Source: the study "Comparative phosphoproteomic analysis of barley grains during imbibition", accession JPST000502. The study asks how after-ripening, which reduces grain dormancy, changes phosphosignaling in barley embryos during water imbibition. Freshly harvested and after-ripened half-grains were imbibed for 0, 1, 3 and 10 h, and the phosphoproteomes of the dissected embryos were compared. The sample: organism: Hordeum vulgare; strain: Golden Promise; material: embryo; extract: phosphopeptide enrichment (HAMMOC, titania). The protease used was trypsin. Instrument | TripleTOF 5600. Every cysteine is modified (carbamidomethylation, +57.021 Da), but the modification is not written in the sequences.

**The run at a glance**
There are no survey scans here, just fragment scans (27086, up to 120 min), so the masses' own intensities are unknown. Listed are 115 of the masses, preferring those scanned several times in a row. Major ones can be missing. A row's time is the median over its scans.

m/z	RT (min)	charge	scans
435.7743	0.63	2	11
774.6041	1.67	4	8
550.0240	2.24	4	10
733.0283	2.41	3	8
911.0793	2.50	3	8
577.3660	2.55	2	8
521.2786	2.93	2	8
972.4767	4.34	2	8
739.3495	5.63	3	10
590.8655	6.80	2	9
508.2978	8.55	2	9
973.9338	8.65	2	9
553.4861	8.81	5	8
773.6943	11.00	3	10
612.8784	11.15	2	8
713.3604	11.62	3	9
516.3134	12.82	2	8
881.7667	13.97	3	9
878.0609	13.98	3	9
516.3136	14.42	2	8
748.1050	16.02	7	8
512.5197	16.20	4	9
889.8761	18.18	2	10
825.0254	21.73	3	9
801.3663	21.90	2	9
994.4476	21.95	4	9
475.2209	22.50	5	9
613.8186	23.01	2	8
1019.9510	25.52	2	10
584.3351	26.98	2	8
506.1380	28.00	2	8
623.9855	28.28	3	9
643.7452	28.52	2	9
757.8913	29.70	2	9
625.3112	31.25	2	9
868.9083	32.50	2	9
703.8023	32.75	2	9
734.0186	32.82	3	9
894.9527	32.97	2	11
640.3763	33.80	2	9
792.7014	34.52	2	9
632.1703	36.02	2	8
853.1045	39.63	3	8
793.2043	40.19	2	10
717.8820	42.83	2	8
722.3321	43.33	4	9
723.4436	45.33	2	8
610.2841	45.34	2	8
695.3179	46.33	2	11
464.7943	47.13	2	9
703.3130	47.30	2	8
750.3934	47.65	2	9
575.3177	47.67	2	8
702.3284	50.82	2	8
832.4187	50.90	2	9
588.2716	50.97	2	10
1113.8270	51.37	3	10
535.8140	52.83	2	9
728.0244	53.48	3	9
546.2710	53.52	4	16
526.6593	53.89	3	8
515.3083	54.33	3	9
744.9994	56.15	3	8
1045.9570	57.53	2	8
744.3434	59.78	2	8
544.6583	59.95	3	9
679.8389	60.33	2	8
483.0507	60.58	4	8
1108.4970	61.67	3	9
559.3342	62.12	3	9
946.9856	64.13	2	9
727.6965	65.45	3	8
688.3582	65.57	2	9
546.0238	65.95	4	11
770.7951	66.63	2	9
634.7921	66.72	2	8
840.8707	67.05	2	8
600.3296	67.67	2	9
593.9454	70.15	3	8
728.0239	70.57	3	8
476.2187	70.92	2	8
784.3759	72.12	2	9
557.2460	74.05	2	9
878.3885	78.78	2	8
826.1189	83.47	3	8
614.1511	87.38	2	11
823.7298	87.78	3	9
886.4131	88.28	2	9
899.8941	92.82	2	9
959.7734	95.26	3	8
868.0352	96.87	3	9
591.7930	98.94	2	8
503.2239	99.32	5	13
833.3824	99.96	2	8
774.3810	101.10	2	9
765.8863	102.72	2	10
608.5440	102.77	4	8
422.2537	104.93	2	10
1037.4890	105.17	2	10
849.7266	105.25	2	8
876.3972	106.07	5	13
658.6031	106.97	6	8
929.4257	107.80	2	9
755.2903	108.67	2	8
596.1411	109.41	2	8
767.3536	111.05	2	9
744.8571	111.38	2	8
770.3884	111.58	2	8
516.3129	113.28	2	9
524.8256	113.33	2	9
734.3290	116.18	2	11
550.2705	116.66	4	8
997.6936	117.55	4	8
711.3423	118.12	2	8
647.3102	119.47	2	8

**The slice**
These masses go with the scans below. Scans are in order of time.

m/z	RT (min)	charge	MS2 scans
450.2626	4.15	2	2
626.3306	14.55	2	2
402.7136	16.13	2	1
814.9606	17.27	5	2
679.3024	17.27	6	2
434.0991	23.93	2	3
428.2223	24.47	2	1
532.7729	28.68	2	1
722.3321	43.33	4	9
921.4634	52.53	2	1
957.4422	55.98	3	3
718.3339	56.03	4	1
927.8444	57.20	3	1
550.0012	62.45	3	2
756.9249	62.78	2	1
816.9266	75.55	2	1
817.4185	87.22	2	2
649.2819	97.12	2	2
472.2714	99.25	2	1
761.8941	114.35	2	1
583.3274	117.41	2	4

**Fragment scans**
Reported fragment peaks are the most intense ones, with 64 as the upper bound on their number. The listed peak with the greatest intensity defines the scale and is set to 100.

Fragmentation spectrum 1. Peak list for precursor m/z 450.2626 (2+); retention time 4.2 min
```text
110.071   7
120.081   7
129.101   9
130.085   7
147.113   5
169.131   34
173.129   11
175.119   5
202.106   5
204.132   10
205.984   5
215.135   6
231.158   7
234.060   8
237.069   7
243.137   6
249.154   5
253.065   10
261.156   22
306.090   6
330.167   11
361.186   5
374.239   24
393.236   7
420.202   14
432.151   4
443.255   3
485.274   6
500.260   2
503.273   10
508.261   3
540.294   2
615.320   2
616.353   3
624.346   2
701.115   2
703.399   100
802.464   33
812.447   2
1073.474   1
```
Fragment annotation:
y(1) 147.113
y(2) 204.132
y(3) 261.156
y(4) 374.239
y(5) 503.273
y(7) 703.399
y(8) 802.464
y(1)-H2O 129.101
y(1)-NH3 130.085
y(5)-H2O 485.274
y(5)-H2O^2 243.137
a(2) 169.131
int. SLE 330.167
Proposed peptide: PVSLELGGK, 99%

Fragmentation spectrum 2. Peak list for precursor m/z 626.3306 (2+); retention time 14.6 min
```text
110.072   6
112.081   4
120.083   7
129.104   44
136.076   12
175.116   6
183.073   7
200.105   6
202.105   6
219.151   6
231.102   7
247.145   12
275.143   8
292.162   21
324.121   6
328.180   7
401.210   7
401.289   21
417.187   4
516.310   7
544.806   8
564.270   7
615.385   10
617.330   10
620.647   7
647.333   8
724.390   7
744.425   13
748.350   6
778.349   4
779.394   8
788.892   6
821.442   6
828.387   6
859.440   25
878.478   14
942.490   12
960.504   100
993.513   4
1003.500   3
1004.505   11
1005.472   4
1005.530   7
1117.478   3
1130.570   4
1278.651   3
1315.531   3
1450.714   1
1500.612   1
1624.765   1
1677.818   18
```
Fragment annotation:
y(1) 175.116
y(3) 401.289
y(4) 516.310
y(5) 615.385
y(6) 744.425
y(7) 859.440
y(8) 960.504
y(9)^2 544.806
b(2) 292.162
y(8)-H2O 942.490
b(2)-NH3 275.143
b(7)-H2O^2 417.187
prec-H2O^2 617.330
imm. Y 136.076
Proposed peptide: YKTDEVDLLR, 99%

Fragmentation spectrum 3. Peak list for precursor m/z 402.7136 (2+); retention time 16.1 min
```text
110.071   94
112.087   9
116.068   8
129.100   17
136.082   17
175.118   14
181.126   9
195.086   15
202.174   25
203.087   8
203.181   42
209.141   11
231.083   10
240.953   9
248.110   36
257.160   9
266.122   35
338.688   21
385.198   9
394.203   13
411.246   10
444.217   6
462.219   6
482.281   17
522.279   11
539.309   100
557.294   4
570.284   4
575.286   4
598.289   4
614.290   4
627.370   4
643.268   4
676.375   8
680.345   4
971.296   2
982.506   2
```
Fragment annotation:
y(1) 175.118
y(3) 411.246
y(4) 482.281
y(5) 539.309
y(6) 676.375
y(6)^2 338.688
b(3) 266.122
y(2)-NH3 257.160
y(5)-NH3 522.279
b(3)-H2O 248.110
prec-NH3^2 394.203
int. HG 195.086
imm. H 110.071
imm. R-NH3 112.087
Proposed peptide: GAHGAHVR, 99%

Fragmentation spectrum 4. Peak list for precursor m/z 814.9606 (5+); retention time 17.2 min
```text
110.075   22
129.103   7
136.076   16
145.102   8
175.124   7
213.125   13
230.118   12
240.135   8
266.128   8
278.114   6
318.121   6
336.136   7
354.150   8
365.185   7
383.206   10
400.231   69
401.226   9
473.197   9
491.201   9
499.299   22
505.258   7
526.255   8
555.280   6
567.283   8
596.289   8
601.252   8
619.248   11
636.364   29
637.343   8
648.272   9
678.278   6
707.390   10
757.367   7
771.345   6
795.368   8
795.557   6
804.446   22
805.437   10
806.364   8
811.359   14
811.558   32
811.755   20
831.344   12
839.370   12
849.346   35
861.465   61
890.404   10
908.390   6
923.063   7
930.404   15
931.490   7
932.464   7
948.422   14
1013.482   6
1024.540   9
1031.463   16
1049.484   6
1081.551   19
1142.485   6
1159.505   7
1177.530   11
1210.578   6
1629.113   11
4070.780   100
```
Fragment annotation:
y(3) 400.231
y(4) 499.299
y(5) 636.364
y(6) 707.390
y(7) 804.446
y(8) 861.465
y(9) 1024.540
y(10) 1081.551
y(11) 1210.578
b(4) 491.201
b(5) 619.248
b(7) 849.346
b(8) 948.422
b(9) 1049.484
b(10) 1177.530
y(3)-NH3 383.206
b(3)-H2O 336.136
b(4)-H2O 473.197
b(5)-H2O 601.252
b(7)-H2O 831.344
b(8)-H2O 930.404
b(9)-H2O 1031.463
b(10)-H2O 1159.505
prec-H3PO4^5 795.368
prec-H2O^5 811.359
prec-NH3^5 811.558
prec 4070.780
int. GYG 278.114
imm. Y 136.076
prec-NH3^5 M+1 811.755
Proposed peptide: ESHHQTEVTQKPVFDHQDS[+79.9663]FSNDSEGYGPAHVPQR, 35%; else ESHHQTEVTQKPVFDHQDSFS[+79.9663]NDSEGYGPAHVPQR, 25%; else ESHHQTEVTQKPVFDHQDSFSNDS[+79.9663]EGYGPAHVPQR, 25%; else something unlisted, 15%
Positional isomers that this scan does not fully resolve.

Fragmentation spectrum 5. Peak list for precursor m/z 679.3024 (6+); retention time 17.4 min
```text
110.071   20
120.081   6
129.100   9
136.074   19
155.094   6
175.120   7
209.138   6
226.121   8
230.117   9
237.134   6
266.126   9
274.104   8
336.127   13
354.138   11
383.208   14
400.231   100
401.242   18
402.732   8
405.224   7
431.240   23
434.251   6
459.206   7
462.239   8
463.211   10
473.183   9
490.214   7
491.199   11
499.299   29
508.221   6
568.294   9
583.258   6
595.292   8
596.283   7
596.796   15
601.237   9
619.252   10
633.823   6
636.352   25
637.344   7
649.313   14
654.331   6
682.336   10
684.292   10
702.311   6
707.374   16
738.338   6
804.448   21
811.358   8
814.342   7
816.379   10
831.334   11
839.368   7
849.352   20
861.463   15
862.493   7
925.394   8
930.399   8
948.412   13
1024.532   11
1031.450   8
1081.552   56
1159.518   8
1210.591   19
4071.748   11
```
Fragment annotation:
y(1) 175.120
y(3) 400.231
y(4) 499.299
y(5) 636.352
y(7) 804.448
y(7)^2 402.732
y(8) 861.463
y(8)^2 431.240
y(9) 1024.532
y(10) 1081.552
y(11) 1210.591
y(12)^2 649.313
b(3) 354.138
b(4) 491.199
b(5) 619.252
b(7) 849.352
b(8) 948.412
b(23)^3 925.394
y(3)-NH3 383.208
y(11)-H2O^2 596.796
b(3)-H2O 336.127
b(4)-H2O 473.183
b(5)-H2O 601.237
b(7)-H2O 831.334
b(8)-H2O 930.399
b(9)-H3PO4 1031.450
b(10)-H3PO4 1159.518
b(11)-H2O^2 684.292
int. HV-CO 209.138
int. HV 237.134
int. HQ 266.126
int. SEG 274.104
int. PAHV 405.224
int. SHHQ 490.214
int. PVFDH 596.283
imm. H 110.071
imm. F 120.081
imm. Y 136.074
Proposed peptide: ESHHQTEVT[+79.9663]QKPVFDHQDSFSNDSEGYGPAHVPQR, 35%; else ESHHQTEVTQKPVFDHQDS[+79.9663]FSNDSEGYGPAHVPQR, 35%; else ESHHQTEVTQKPVFDHQDSFS[+79.9663]NDSEGYGPAHVPQR, 25%
Positional isomers that this scan does not fully resolve.

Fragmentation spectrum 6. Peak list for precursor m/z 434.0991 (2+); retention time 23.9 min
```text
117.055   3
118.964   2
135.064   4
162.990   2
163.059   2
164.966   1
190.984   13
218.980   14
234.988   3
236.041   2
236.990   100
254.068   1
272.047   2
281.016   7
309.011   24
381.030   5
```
Fragment annotation: no ion series assigned
Proposed peptide: unknown

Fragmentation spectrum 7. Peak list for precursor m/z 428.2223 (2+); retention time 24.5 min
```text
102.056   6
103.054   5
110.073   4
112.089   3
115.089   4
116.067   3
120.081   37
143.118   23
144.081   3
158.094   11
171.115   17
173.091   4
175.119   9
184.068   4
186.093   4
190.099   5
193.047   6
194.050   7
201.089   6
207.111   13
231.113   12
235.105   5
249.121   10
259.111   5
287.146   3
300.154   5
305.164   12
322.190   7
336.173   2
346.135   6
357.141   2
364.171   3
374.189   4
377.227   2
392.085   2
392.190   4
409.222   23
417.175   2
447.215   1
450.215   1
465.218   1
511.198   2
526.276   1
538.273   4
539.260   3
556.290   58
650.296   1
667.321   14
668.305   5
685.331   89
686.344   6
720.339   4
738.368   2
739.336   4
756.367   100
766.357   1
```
Fragment annotation:
y(1) 175.119
y(2) 322.190
y(3) 409.222
y(4) 556.290
y(5) 685.331
y(6) 756.367
b(2) 171.115
b(3) 300.154
b(4) 447.215
y(1)-NH3 158.094
y(2)-NH3 305.164
y(3)-NH3 392.190
y(4)-H2O 538.273
y(4)-NH3 539.260
y(5)-H2O 667.321
y(5)-NH3 668.305
y(6)-H2O 738.368
y(6)-NH3 739.336
a(2) 143.118
int. AE-CO 173.091
int. AE 201.089
imm. E 102.056
imm. R-NH3 112.089
imm. F 120.081
Proposed peptide: VAEFSFR, 99%

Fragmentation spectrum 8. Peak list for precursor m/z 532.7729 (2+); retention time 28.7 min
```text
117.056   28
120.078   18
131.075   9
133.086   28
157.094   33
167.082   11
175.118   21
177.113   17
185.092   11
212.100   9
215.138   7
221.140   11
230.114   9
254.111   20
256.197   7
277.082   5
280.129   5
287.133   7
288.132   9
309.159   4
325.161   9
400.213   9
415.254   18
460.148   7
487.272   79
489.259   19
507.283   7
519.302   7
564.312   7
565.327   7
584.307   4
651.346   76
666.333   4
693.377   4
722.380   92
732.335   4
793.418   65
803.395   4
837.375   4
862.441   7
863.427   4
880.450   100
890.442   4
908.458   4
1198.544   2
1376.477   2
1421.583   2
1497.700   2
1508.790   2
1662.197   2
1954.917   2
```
Fragment annotation:
y(1) 175.118
y(4) 564.312
y(5) 651.346
y(6) 722.380
y(7) 793.418
y(8) 880.450
y(9)^2 489.259
b(2) 185.092
y(2)-NH3 287.133
y(3)-NH3 400.213
y(8)-H2O 862.441
y(8)-NH3 863.427
b(2)-H2O 167.082
b(3)-H2O 254.111
int. SAA 230.114
imm. F 120.078
Proposed peptide: SPSAASFLER, 99%

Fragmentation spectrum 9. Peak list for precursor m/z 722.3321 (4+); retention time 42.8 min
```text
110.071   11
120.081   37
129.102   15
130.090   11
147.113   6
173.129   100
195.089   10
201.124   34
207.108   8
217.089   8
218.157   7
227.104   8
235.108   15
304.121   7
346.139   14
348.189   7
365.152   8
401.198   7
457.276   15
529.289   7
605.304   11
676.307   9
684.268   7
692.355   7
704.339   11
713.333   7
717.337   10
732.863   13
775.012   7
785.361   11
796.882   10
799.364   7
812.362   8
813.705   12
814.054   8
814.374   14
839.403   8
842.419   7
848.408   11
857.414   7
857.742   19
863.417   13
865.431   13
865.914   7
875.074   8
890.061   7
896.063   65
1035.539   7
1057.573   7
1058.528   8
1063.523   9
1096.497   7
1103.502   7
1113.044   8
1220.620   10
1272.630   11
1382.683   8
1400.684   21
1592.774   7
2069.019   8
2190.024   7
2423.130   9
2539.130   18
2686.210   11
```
Fragment annotation:
y(1) 147.113
y(5) 457.276
y(10) 1057.573
y(10)^2 529.289
y(11) 1220.620
y(13)^2 732.863
y(15) 1592.774
y(15)^2 796.882
y(16)^2 865.431
y(19) 2069.019
y(21)^3 775.012
y(23) 2539.130
y(24) 2686.210
y(24)^3 896.063
b(2) 201.124
b(3) 348.189
y(1)-H2O 129.102
y(21)-H3PO4^2 1113.044
a(2) 173.129
int. HG 195.089
int. PE 227.104
int. FS 235.108
int. PELHGA 605.304
imm. H 110.071
imm. F 120.081
Proposed peptide: TVFSESS[+79.9663]PELHGAPM[+15.9949]YDSERIPAAAK, 65%; else TVFSES[+79.9663]SPELHGAPM[+15.9949]YDSERIPAAAK, 20%; else something unlisted, 15%
Positional isomers that this scan does not fully resolve.

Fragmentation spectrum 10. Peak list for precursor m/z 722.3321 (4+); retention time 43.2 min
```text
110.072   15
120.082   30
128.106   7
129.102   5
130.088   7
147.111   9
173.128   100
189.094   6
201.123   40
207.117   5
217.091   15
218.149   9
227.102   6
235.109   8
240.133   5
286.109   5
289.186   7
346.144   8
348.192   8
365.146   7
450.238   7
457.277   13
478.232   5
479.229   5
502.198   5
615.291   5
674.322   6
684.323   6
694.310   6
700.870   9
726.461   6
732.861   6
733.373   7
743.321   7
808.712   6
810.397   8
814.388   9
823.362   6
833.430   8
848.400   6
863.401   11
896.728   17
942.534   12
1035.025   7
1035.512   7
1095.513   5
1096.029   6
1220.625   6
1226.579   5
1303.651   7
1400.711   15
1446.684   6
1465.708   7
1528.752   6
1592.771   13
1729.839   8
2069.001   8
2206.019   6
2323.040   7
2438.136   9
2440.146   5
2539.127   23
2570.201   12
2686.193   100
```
Fragment annotation:
y(1) 147.111
y(2) 218.149
y(3) 289.186
y(5) 457.277
y(7) 726.461
y(9) 942.534
y(11) 1220.625
y(13)^2 732.861
y(15) 1592.771
y(16) 1729.839
y(19) 2069.001
y(21) 2323.040
y(23) 2539.127
y(24) 2686.193
b(2) 201.123
b(3) 348.192
y(1)-H2O 129.102
y(1)-NH3 130.088
y(13)-CH4SO 1400.711
y(13)-H2O 1446.684
a(2) 173.128
int. PE 227.102
int. FS 235.109
int. PAA 240.133
imm. H 110.072
imm. F 120.082
Proposed peptide: TVFSESS[+79.9663]PELHGAPM[+15.9949]YDSERIPAAAK, 60%; else TVFSES[+79.9663]SPELHGAPM[+15.9949]YDSERIPAAAK, 20%; else TVFS[+79.9663]ESSPELHGAPM[+15.9949]YDSERIPAAAK, 15%
Positional isomers that this scan does not fully resolve.

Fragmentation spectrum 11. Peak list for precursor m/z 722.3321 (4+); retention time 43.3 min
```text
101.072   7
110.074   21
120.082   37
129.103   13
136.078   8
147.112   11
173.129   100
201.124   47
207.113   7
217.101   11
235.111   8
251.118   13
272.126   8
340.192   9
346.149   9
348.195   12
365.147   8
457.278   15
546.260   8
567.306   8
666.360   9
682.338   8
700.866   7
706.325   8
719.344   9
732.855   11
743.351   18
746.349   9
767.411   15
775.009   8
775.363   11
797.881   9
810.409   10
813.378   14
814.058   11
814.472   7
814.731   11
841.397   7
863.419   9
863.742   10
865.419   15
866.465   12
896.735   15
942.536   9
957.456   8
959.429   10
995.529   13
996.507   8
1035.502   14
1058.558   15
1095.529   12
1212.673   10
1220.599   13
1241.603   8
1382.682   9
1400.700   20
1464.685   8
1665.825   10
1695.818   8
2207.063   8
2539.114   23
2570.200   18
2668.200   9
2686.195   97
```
Fragment annotation:
y(1) 147.112
y(5) 457.278
y(9) 942.536
y(13)^2 732.855
y(16)^2 865.419
y(21)^3 775.009
y(23) 2539.114
y(24) 2686.195
b(2) 201.124
b(3) 348.195
y(1)-H2O 129.103
y(13)-CH4SO^2 700.866
y(16)-CH4SO 1665.825
y(24)-H2O 2668.200
b(5)-H2O 546.260
a(2) 173.129
imm. H 110.074
imm. F 120.082
imm. Y 136.078
Proposed peptide: TVFSESS[+79.9663]PELHGAPM[+15.9949]YDSERIPAAAK, 60%; else TVFSES[+79.9663]SPELHGAPM[+15.9949]YDSERIPAAAK, 15%; else TVFS[+79.9663]ESSPELHGAPM[+15.9949]YDSERIPAAAK, 10%
Positional isomers that this scan does not fully resolve.

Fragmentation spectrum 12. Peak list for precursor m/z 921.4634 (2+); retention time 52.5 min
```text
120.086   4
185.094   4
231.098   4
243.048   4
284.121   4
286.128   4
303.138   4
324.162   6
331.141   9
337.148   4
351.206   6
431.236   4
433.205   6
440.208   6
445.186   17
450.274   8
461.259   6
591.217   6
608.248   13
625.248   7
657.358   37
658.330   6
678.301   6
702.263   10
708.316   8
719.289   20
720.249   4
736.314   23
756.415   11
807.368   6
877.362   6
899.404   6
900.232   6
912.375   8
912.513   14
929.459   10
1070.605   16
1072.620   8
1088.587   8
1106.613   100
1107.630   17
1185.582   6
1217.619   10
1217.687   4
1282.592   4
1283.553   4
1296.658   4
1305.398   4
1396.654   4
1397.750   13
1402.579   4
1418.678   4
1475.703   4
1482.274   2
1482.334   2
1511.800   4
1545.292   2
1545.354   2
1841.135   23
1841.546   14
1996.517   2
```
Fragment annotation:
y(7) 657.358
y(8) 756.415
y(10) 912.513
y(12) 1106.613
y(14) 1397.750
y(15) 1511.800
b(3) 331.141
b(4) 445.186
b(5) 608.248
b(6) 736.314
b(11) 1185.582
b(14) 1396.654
b(5)-NH3 591.217
b(6)-NH3 719.289
a(6) 708.316
Proposed peptide: CGINYQPPGVVPGGDLAK, 90%

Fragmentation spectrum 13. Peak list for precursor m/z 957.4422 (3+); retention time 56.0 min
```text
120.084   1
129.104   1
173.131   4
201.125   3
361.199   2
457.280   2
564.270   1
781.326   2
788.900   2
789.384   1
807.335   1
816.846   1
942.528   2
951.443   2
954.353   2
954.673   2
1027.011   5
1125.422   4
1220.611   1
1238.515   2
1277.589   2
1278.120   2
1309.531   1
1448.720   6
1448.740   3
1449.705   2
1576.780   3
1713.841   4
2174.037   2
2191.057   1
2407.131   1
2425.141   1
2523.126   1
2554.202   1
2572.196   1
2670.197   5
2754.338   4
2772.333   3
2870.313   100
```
Fragment annotation:
y(5) 457.280
y(9) 942.528
y(11) 1220.611
y(13) 1448.720
y(15) 1576.780
y(15)^2 788.900
y(16) 1713.841
y(19)^2 1027.011
y(23) 2523.126
y(24) 2670.197
b(2) 201.125
b(5) 564.270
y(1)-H2O 129.104
y(23)-H3PO4 2425.141
y(24)-H3PO4 2572.196
b(15)-H2O^2 816.846
b(24)-H3PO4^2 1278.120
a(2) 173.131
prec-H2O^3 951.443
prec 2870.313
Proposed peptide: TVFSESS[+79.9663]PELHGAPMYDSERIPAAAK, 70%; else TVFSES[+79.9663]SPELHGAPMYDSERIPAAAK, 15%; else something unlisted, 15%
Positional isomers that this scan does not fully resolve.

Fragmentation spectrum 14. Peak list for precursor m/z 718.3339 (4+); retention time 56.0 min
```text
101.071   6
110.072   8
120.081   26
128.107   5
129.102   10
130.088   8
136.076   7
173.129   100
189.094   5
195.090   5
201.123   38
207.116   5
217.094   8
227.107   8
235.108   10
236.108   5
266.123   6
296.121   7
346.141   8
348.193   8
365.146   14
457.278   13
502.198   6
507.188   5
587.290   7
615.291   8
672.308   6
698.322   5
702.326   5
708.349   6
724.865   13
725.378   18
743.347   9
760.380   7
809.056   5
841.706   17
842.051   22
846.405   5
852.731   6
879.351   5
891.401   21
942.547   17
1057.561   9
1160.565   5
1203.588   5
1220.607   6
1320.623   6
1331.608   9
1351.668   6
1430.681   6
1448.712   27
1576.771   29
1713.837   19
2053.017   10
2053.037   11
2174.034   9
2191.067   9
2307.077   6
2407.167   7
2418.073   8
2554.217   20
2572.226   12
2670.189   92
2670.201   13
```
Fragment annotation:
y(5) 457.278
y(9) 942.547
y(10) 1057.561
y(12) 1351.668
y(13) 1448.712
y(13)^2 724.865
y(14)^2 760.380
y(15) 1576.771
y(16) 1713.837
y(19) 2053.017
y(21) 2307.077
y(23)^3 841.706
y(24) 2670.189
b(2) 201.123
b(3) 348.193
y(1)-H2O 129.102
y(1)-NH3 130.088
y(11)-NH3 1203.588
y(22)-H2O 2418.073
y(24)-H3PO4 2572.226
a(2) 173.129
int. FS 235.108
int. HGA 266.123
int. S[+79.9663]PEL 507.188
imm. H 110.072
imm. F 120.081
imm. Y 136.076
Proposed peptide: TVFSESS[+79.9663]PELHGAPMYDSERIPAAAK, 60%; else TVFSES[+79.9663]SPELHGAPMYDSERIPAAAK, 20%; else TVFS[+79.9663]ESSPELHGAPMYDSERIPAAAK, 15%
Positional isomers that this scan does not fully resolve.

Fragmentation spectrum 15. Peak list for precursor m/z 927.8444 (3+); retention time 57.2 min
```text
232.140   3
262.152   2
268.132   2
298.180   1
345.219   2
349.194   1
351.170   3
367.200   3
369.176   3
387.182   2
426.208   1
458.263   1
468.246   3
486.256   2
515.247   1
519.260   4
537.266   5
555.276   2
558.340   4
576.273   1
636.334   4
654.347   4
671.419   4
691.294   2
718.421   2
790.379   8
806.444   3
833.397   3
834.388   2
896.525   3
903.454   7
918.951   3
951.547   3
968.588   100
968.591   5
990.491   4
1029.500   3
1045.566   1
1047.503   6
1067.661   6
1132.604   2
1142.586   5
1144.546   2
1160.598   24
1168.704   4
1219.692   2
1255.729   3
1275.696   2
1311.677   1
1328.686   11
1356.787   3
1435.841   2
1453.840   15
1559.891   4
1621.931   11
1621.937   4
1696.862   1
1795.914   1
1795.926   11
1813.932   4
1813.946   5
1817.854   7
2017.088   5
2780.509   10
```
Fragment annotation:
y(2) 232.140
y(3) 345.219
y(5) 558.340
y(6) 671.419
y(9) 968.588
y(10) 1067.661
y(11) 1168.704
y(12) 1255.729
y(13) 1356.787
y(14) 1453.840
y(16) 1621.931
y(18)^2 896.525
b(5) 576.273
b(6) 691.294
b(7) 790.379
b(8) 903.454
b(9) 990.491
b(10) 1047.503
b(11) 1160.598
b(13) 1328.686
b(18) 1813.932
y(9)-NH3 951.547
y(14)-H2O 1435.841
y(14)-H2O^2 718.421
b(10)-H2O 1029.500
b(11)-H2O 1142.586
b(13)-NH3 1311.677
b(17)-H2O 1696.862
b(18)-H2O 1795.926
a(11) 1132.604
int. PAPT 367.200
int. PTSTV 486.256
int. PAPTST 555.276
Proposed peptide: FATQQDVLSGLPAPTSTVPSLLNVLGR, 99%

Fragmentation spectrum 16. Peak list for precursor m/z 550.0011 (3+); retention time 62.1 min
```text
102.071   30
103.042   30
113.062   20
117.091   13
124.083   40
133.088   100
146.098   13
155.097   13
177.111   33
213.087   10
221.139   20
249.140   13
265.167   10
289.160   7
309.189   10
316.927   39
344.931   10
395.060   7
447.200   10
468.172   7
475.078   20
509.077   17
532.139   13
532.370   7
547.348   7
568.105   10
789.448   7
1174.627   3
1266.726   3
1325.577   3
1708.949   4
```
Fragment annotation: no ion series assigned
Proposed peptide: none found

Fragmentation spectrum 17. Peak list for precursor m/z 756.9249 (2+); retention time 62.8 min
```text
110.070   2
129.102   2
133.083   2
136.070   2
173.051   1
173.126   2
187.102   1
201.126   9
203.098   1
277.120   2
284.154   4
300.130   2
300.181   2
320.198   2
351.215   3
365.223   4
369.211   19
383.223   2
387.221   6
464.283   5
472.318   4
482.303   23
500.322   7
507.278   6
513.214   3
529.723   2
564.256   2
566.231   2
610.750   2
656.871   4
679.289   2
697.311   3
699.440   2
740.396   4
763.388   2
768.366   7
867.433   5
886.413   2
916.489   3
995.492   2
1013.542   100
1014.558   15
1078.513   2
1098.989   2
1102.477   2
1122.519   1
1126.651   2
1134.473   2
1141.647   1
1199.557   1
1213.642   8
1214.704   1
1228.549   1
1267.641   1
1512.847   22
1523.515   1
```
Fragment annotation:
y(7) 699.440
y(9) 916.489
y(10) 1013.542
y(10)^2 507.278
y(11) 1126.651
y(12) 1213.642
y(13)^2 656.871
b(2) 201.126
b(4) 387.221
y(1)-H2O 129.102
b(4)-H2O 369.211
b(5)-H2O 482.303
a(2) 173.126
prec 1512.847
int. PCGPT 513.214
Proposed peptide: TVVSIPCGPTALAVK, 90%

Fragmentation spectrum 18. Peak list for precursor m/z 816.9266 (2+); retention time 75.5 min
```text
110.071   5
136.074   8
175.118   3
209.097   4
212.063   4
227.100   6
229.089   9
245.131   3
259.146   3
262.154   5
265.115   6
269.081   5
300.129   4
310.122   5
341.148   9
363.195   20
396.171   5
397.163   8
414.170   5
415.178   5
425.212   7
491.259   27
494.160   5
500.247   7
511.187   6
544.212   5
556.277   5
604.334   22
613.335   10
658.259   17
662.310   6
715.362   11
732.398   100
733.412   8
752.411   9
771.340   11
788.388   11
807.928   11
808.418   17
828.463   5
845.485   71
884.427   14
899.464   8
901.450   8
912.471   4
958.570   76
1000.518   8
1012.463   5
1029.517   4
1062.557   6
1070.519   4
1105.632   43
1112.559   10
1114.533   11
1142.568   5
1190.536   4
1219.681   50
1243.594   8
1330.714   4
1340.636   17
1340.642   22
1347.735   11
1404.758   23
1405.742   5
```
Fragment annotation:
y(1) 175.118
y(2) 262.154
y(3) 363.195
y(4) 491.259
y(5) 604.334
y(6) 732.398
y(7) 845.485
y(8) 958.570
y(9) 1105.632
y(10) 1219.681
y(11) 1347.735
y(12) 1404.758
b(2) 229.089
b(4) 414.170
b(8) 901.450
b(9) 1029.517
y(6)-NH3 715.362
y(7)-NH3 828.463
y(11)-NH3 1330.714
b(2)-NH3 212.063
b(5)-NH3 511.187
b(6)-NH3 658.259
b(7)-NH3 771.340
b(8)-NH3 884.427
prec-H2O^2 807.928
prec-NH3^2 808.418
int. NGQ 300.129
Proposed peptide: NNGQNFLIQLQTSR, 99%

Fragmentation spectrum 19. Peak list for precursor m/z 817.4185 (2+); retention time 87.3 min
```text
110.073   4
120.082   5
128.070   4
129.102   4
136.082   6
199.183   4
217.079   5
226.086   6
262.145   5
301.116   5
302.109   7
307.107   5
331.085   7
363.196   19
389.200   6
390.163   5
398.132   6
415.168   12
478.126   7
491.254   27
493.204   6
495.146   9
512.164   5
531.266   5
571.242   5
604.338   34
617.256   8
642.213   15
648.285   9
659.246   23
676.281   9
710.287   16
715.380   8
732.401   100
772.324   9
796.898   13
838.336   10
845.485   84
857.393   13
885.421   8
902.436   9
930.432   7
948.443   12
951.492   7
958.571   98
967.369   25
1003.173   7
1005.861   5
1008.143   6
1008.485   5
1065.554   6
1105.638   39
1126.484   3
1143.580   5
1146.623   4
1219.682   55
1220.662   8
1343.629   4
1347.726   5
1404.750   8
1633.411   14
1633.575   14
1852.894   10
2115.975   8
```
Against scan 18, this peptide measures about 0.98 Da heavier. The peaks in common include that scan's y(5), y(6), y(7), y(8), y(9), y(10), y(11) and y(12). Moved by the same mass: scan 18's b(8) to 902.436.
Fragment annotation:
y(3) 363.196
y(4) 491.254
y(5) 604.338
y(6) 732.401
y(7) 845.485
y(8) 958.571
y(9) 1105.638
y(10) 1219.682
y(11) 1347.726
y(12) 1404.750
b(6) 676.281
b(8) 902.436
b(10) 1143.580
y(6)-NH3 715.380
b(4)-NH3 398.132
b(6)-NH3 659.246
b(7)-NH3 772.324
b(8)-NH3 885.421
int. N[+0.9840]GQ 301.116
imm. F 120.082
Proposed peptide: NN[+0.9840]GQNFLIQLQTSR, 95%

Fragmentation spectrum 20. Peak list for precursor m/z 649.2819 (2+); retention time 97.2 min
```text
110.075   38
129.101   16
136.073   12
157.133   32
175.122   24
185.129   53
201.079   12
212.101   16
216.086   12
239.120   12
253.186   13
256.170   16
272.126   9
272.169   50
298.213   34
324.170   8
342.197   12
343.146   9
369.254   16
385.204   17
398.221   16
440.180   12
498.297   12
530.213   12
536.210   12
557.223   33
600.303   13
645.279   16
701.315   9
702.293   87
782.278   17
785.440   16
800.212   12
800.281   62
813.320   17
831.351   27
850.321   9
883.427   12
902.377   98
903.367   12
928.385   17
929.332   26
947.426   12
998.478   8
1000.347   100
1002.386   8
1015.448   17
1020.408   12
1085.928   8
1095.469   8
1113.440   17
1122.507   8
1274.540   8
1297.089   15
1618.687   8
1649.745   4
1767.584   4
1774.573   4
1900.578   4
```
Fragment annotation:
y(1) 175.122
y(2) 272.169
y(7) 800.281
y(8) 929.332
y(9) 1000.347
y(10) 1113.440
y(10)^2 557.223
b(2) 185.129
b(3) 298.213
b(4) 369.254
b(5) 498.297
y(4)-H3PO4 398.221
y(6)-H3PO4 645.279
y(7)-H3PO4 702.293
y(7)-H2O 782.278
y(8)-H3PO4 831.351
y(9)-H3PO4 902.377
y(10)-H3PO4 1015.448
a(2) 157.133
prec-H3PO4^2 600.303
Proposed peptide: ALIAEGSCGS[+79.9663]PR, 98%

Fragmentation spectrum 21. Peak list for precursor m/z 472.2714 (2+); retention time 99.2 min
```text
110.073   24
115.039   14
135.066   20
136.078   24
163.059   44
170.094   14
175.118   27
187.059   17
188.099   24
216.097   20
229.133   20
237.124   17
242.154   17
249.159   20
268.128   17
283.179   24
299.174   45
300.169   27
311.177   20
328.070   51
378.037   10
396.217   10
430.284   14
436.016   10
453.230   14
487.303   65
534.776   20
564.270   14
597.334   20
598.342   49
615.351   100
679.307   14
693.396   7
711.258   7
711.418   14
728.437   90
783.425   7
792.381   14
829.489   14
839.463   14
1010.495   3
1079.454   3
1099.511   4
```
Fragment annotation:
y(1) 175.118
y(4) 430.284
y(5) 487.303
y(6) 615.351
y(7) 728.437
y(8) 829.489
b(2) 216.097
y(2)-NH3 229.133
y(3)-NH3 300.169
y(6)-NH3 598.342
y(7)-NH3 711.418
b(3)-H2O 311.177
a(2) 188.099
Proposed peptide: NTLQGLAAR, 99%

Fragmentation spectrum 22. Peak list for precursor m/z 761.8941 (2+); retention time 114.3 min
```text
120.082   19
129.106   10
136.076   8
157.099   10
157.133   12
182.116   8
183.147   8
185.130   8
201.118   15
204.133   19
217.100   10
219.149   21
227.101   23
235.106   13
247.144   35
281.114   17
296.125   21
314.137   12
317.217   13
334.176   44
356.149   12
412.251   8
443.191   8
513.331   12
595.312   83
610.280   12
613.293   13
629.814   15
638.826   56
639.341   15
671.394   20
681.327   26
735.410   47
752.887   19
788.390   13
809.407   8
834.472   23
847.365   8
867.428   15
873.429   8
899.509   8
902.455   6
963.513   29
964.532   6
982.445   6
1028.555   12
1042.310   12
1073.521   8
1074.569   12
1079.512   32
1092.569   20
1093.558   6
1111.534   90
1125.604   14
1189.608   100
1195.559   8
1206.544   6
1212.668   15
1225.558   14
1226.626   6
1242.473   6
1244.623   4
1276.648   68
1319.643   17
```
Fragment annotation:
y(2) 204.133
y(3) 317.217
y(7) 735.410
y(8) 834.472
y(9) 963.513
y(10) 1092.569
y(11) 1189.608
y(11)^2 595.312
y(12) 1276.648
y(12)^2 638.826
b(2) 247.144
b(3) 334.176
b(7) 788.390
b(12) 1319.643
y(10)-CH4SO 1028.555
y(10)-H2O 1074.569
y(12)-H2O^2 629.814
a(2) 219.149
prec-H2O^2 752.887
int. PE 227.101
int. FS 235.106
imm. F 120.082
Proposed peptide: VFSPEEVSAM[+15.9949]ILGK, 99%

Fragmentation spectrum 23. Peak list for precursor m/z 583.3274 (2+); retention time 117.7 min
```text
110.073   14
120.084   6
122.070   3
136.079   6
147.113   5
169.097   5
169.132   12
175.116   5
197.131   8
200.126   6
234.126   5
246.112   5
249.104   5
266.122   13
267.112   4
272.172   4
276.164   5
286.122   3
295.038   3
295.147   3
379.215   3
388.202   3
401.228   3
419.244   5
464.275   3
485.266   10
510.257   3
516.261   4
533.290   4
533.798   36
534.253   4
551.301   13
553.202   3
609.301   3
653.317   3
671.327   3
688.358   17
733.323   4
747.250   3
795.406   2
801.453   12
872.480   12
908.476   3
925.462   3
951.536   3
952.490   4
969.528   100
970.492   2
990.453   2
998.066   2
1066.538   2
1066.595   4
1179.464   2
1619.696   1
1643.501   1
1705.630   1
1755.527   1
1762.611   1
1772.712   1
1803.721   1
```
Fragment annotation:
y(1) 175.116
y(2) 276.164
y(4) 551.301
y(5) 688.358
y(6) 801.453
y(6)^2 401.228
y(7) 872.480
y(8) 969.528
y(8)^2 485.266
y(9) 1066.595
y(9)^2 533.798
b(2) 197.131
y(4)-H2O 533.290
y(5)-NH3 671.327
y(8)-H2O 951.536
y(8)-NH3 952.490
a(2) 169.132
int. PA 169.097
int. LHQ 379.215
int. PALH 419.244
imm. H 110.073
imm. F 120.084
Proposed peptide: VPPALHQFTR, 99%

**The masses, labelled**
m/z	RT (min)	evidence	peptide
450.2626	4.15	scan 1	PVSLELGGK
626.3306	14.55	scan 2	YKTDEVDLLR
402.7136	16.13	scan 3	GAHGAHVR
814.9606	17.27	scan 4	ESHHQTEVTQKPVFDHQDS[+79.9663]FSNDSEGYGPAHVPQR (site uncertain)
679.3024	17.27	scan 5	ESHHQTEVT[+79.9663]QKPVFDHQDSFSNDSEGYGPAHVPQR (site uncertain)
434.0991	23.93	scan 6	unassigned
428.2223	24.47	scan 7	VAEFSFR
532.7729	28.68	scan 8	SPSAASFLER
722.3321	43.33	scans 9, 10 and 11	TVFSESS[+79.9663]PELHGAPM[+15.9949]YDSERIPAAAK (site uncertain)
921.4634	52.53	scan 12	CGINYQPPGVVPGGDLAK
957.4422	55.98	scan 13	TVFSESS[+79.9663]PELHGAPMYDSERIPAAAK (site uncertain)
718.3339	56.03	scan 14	TVFSESS[+79.9663]PELHGAPMYDSERIPAAAK (site uncertain)
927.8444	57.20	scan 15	FATQQDVLSGLPAPTSTVPSLLNVLGR
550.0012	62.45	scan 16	unassigned
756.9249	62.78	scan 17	TVVSIPCGPTALAVK
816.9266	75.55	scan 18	NNGQNFLIQLQTSR
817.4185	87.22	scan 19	NN[+0.9840]GQNFLIQLQTSR
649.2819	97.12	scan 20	ALIAEGSCGS[+79.9663]PR
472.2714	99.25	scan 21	NTLQGLAAR
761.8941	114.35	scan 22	VFSPEEVSAM[+15.9949]ILGK
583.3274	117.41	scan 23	VPPALHQFTR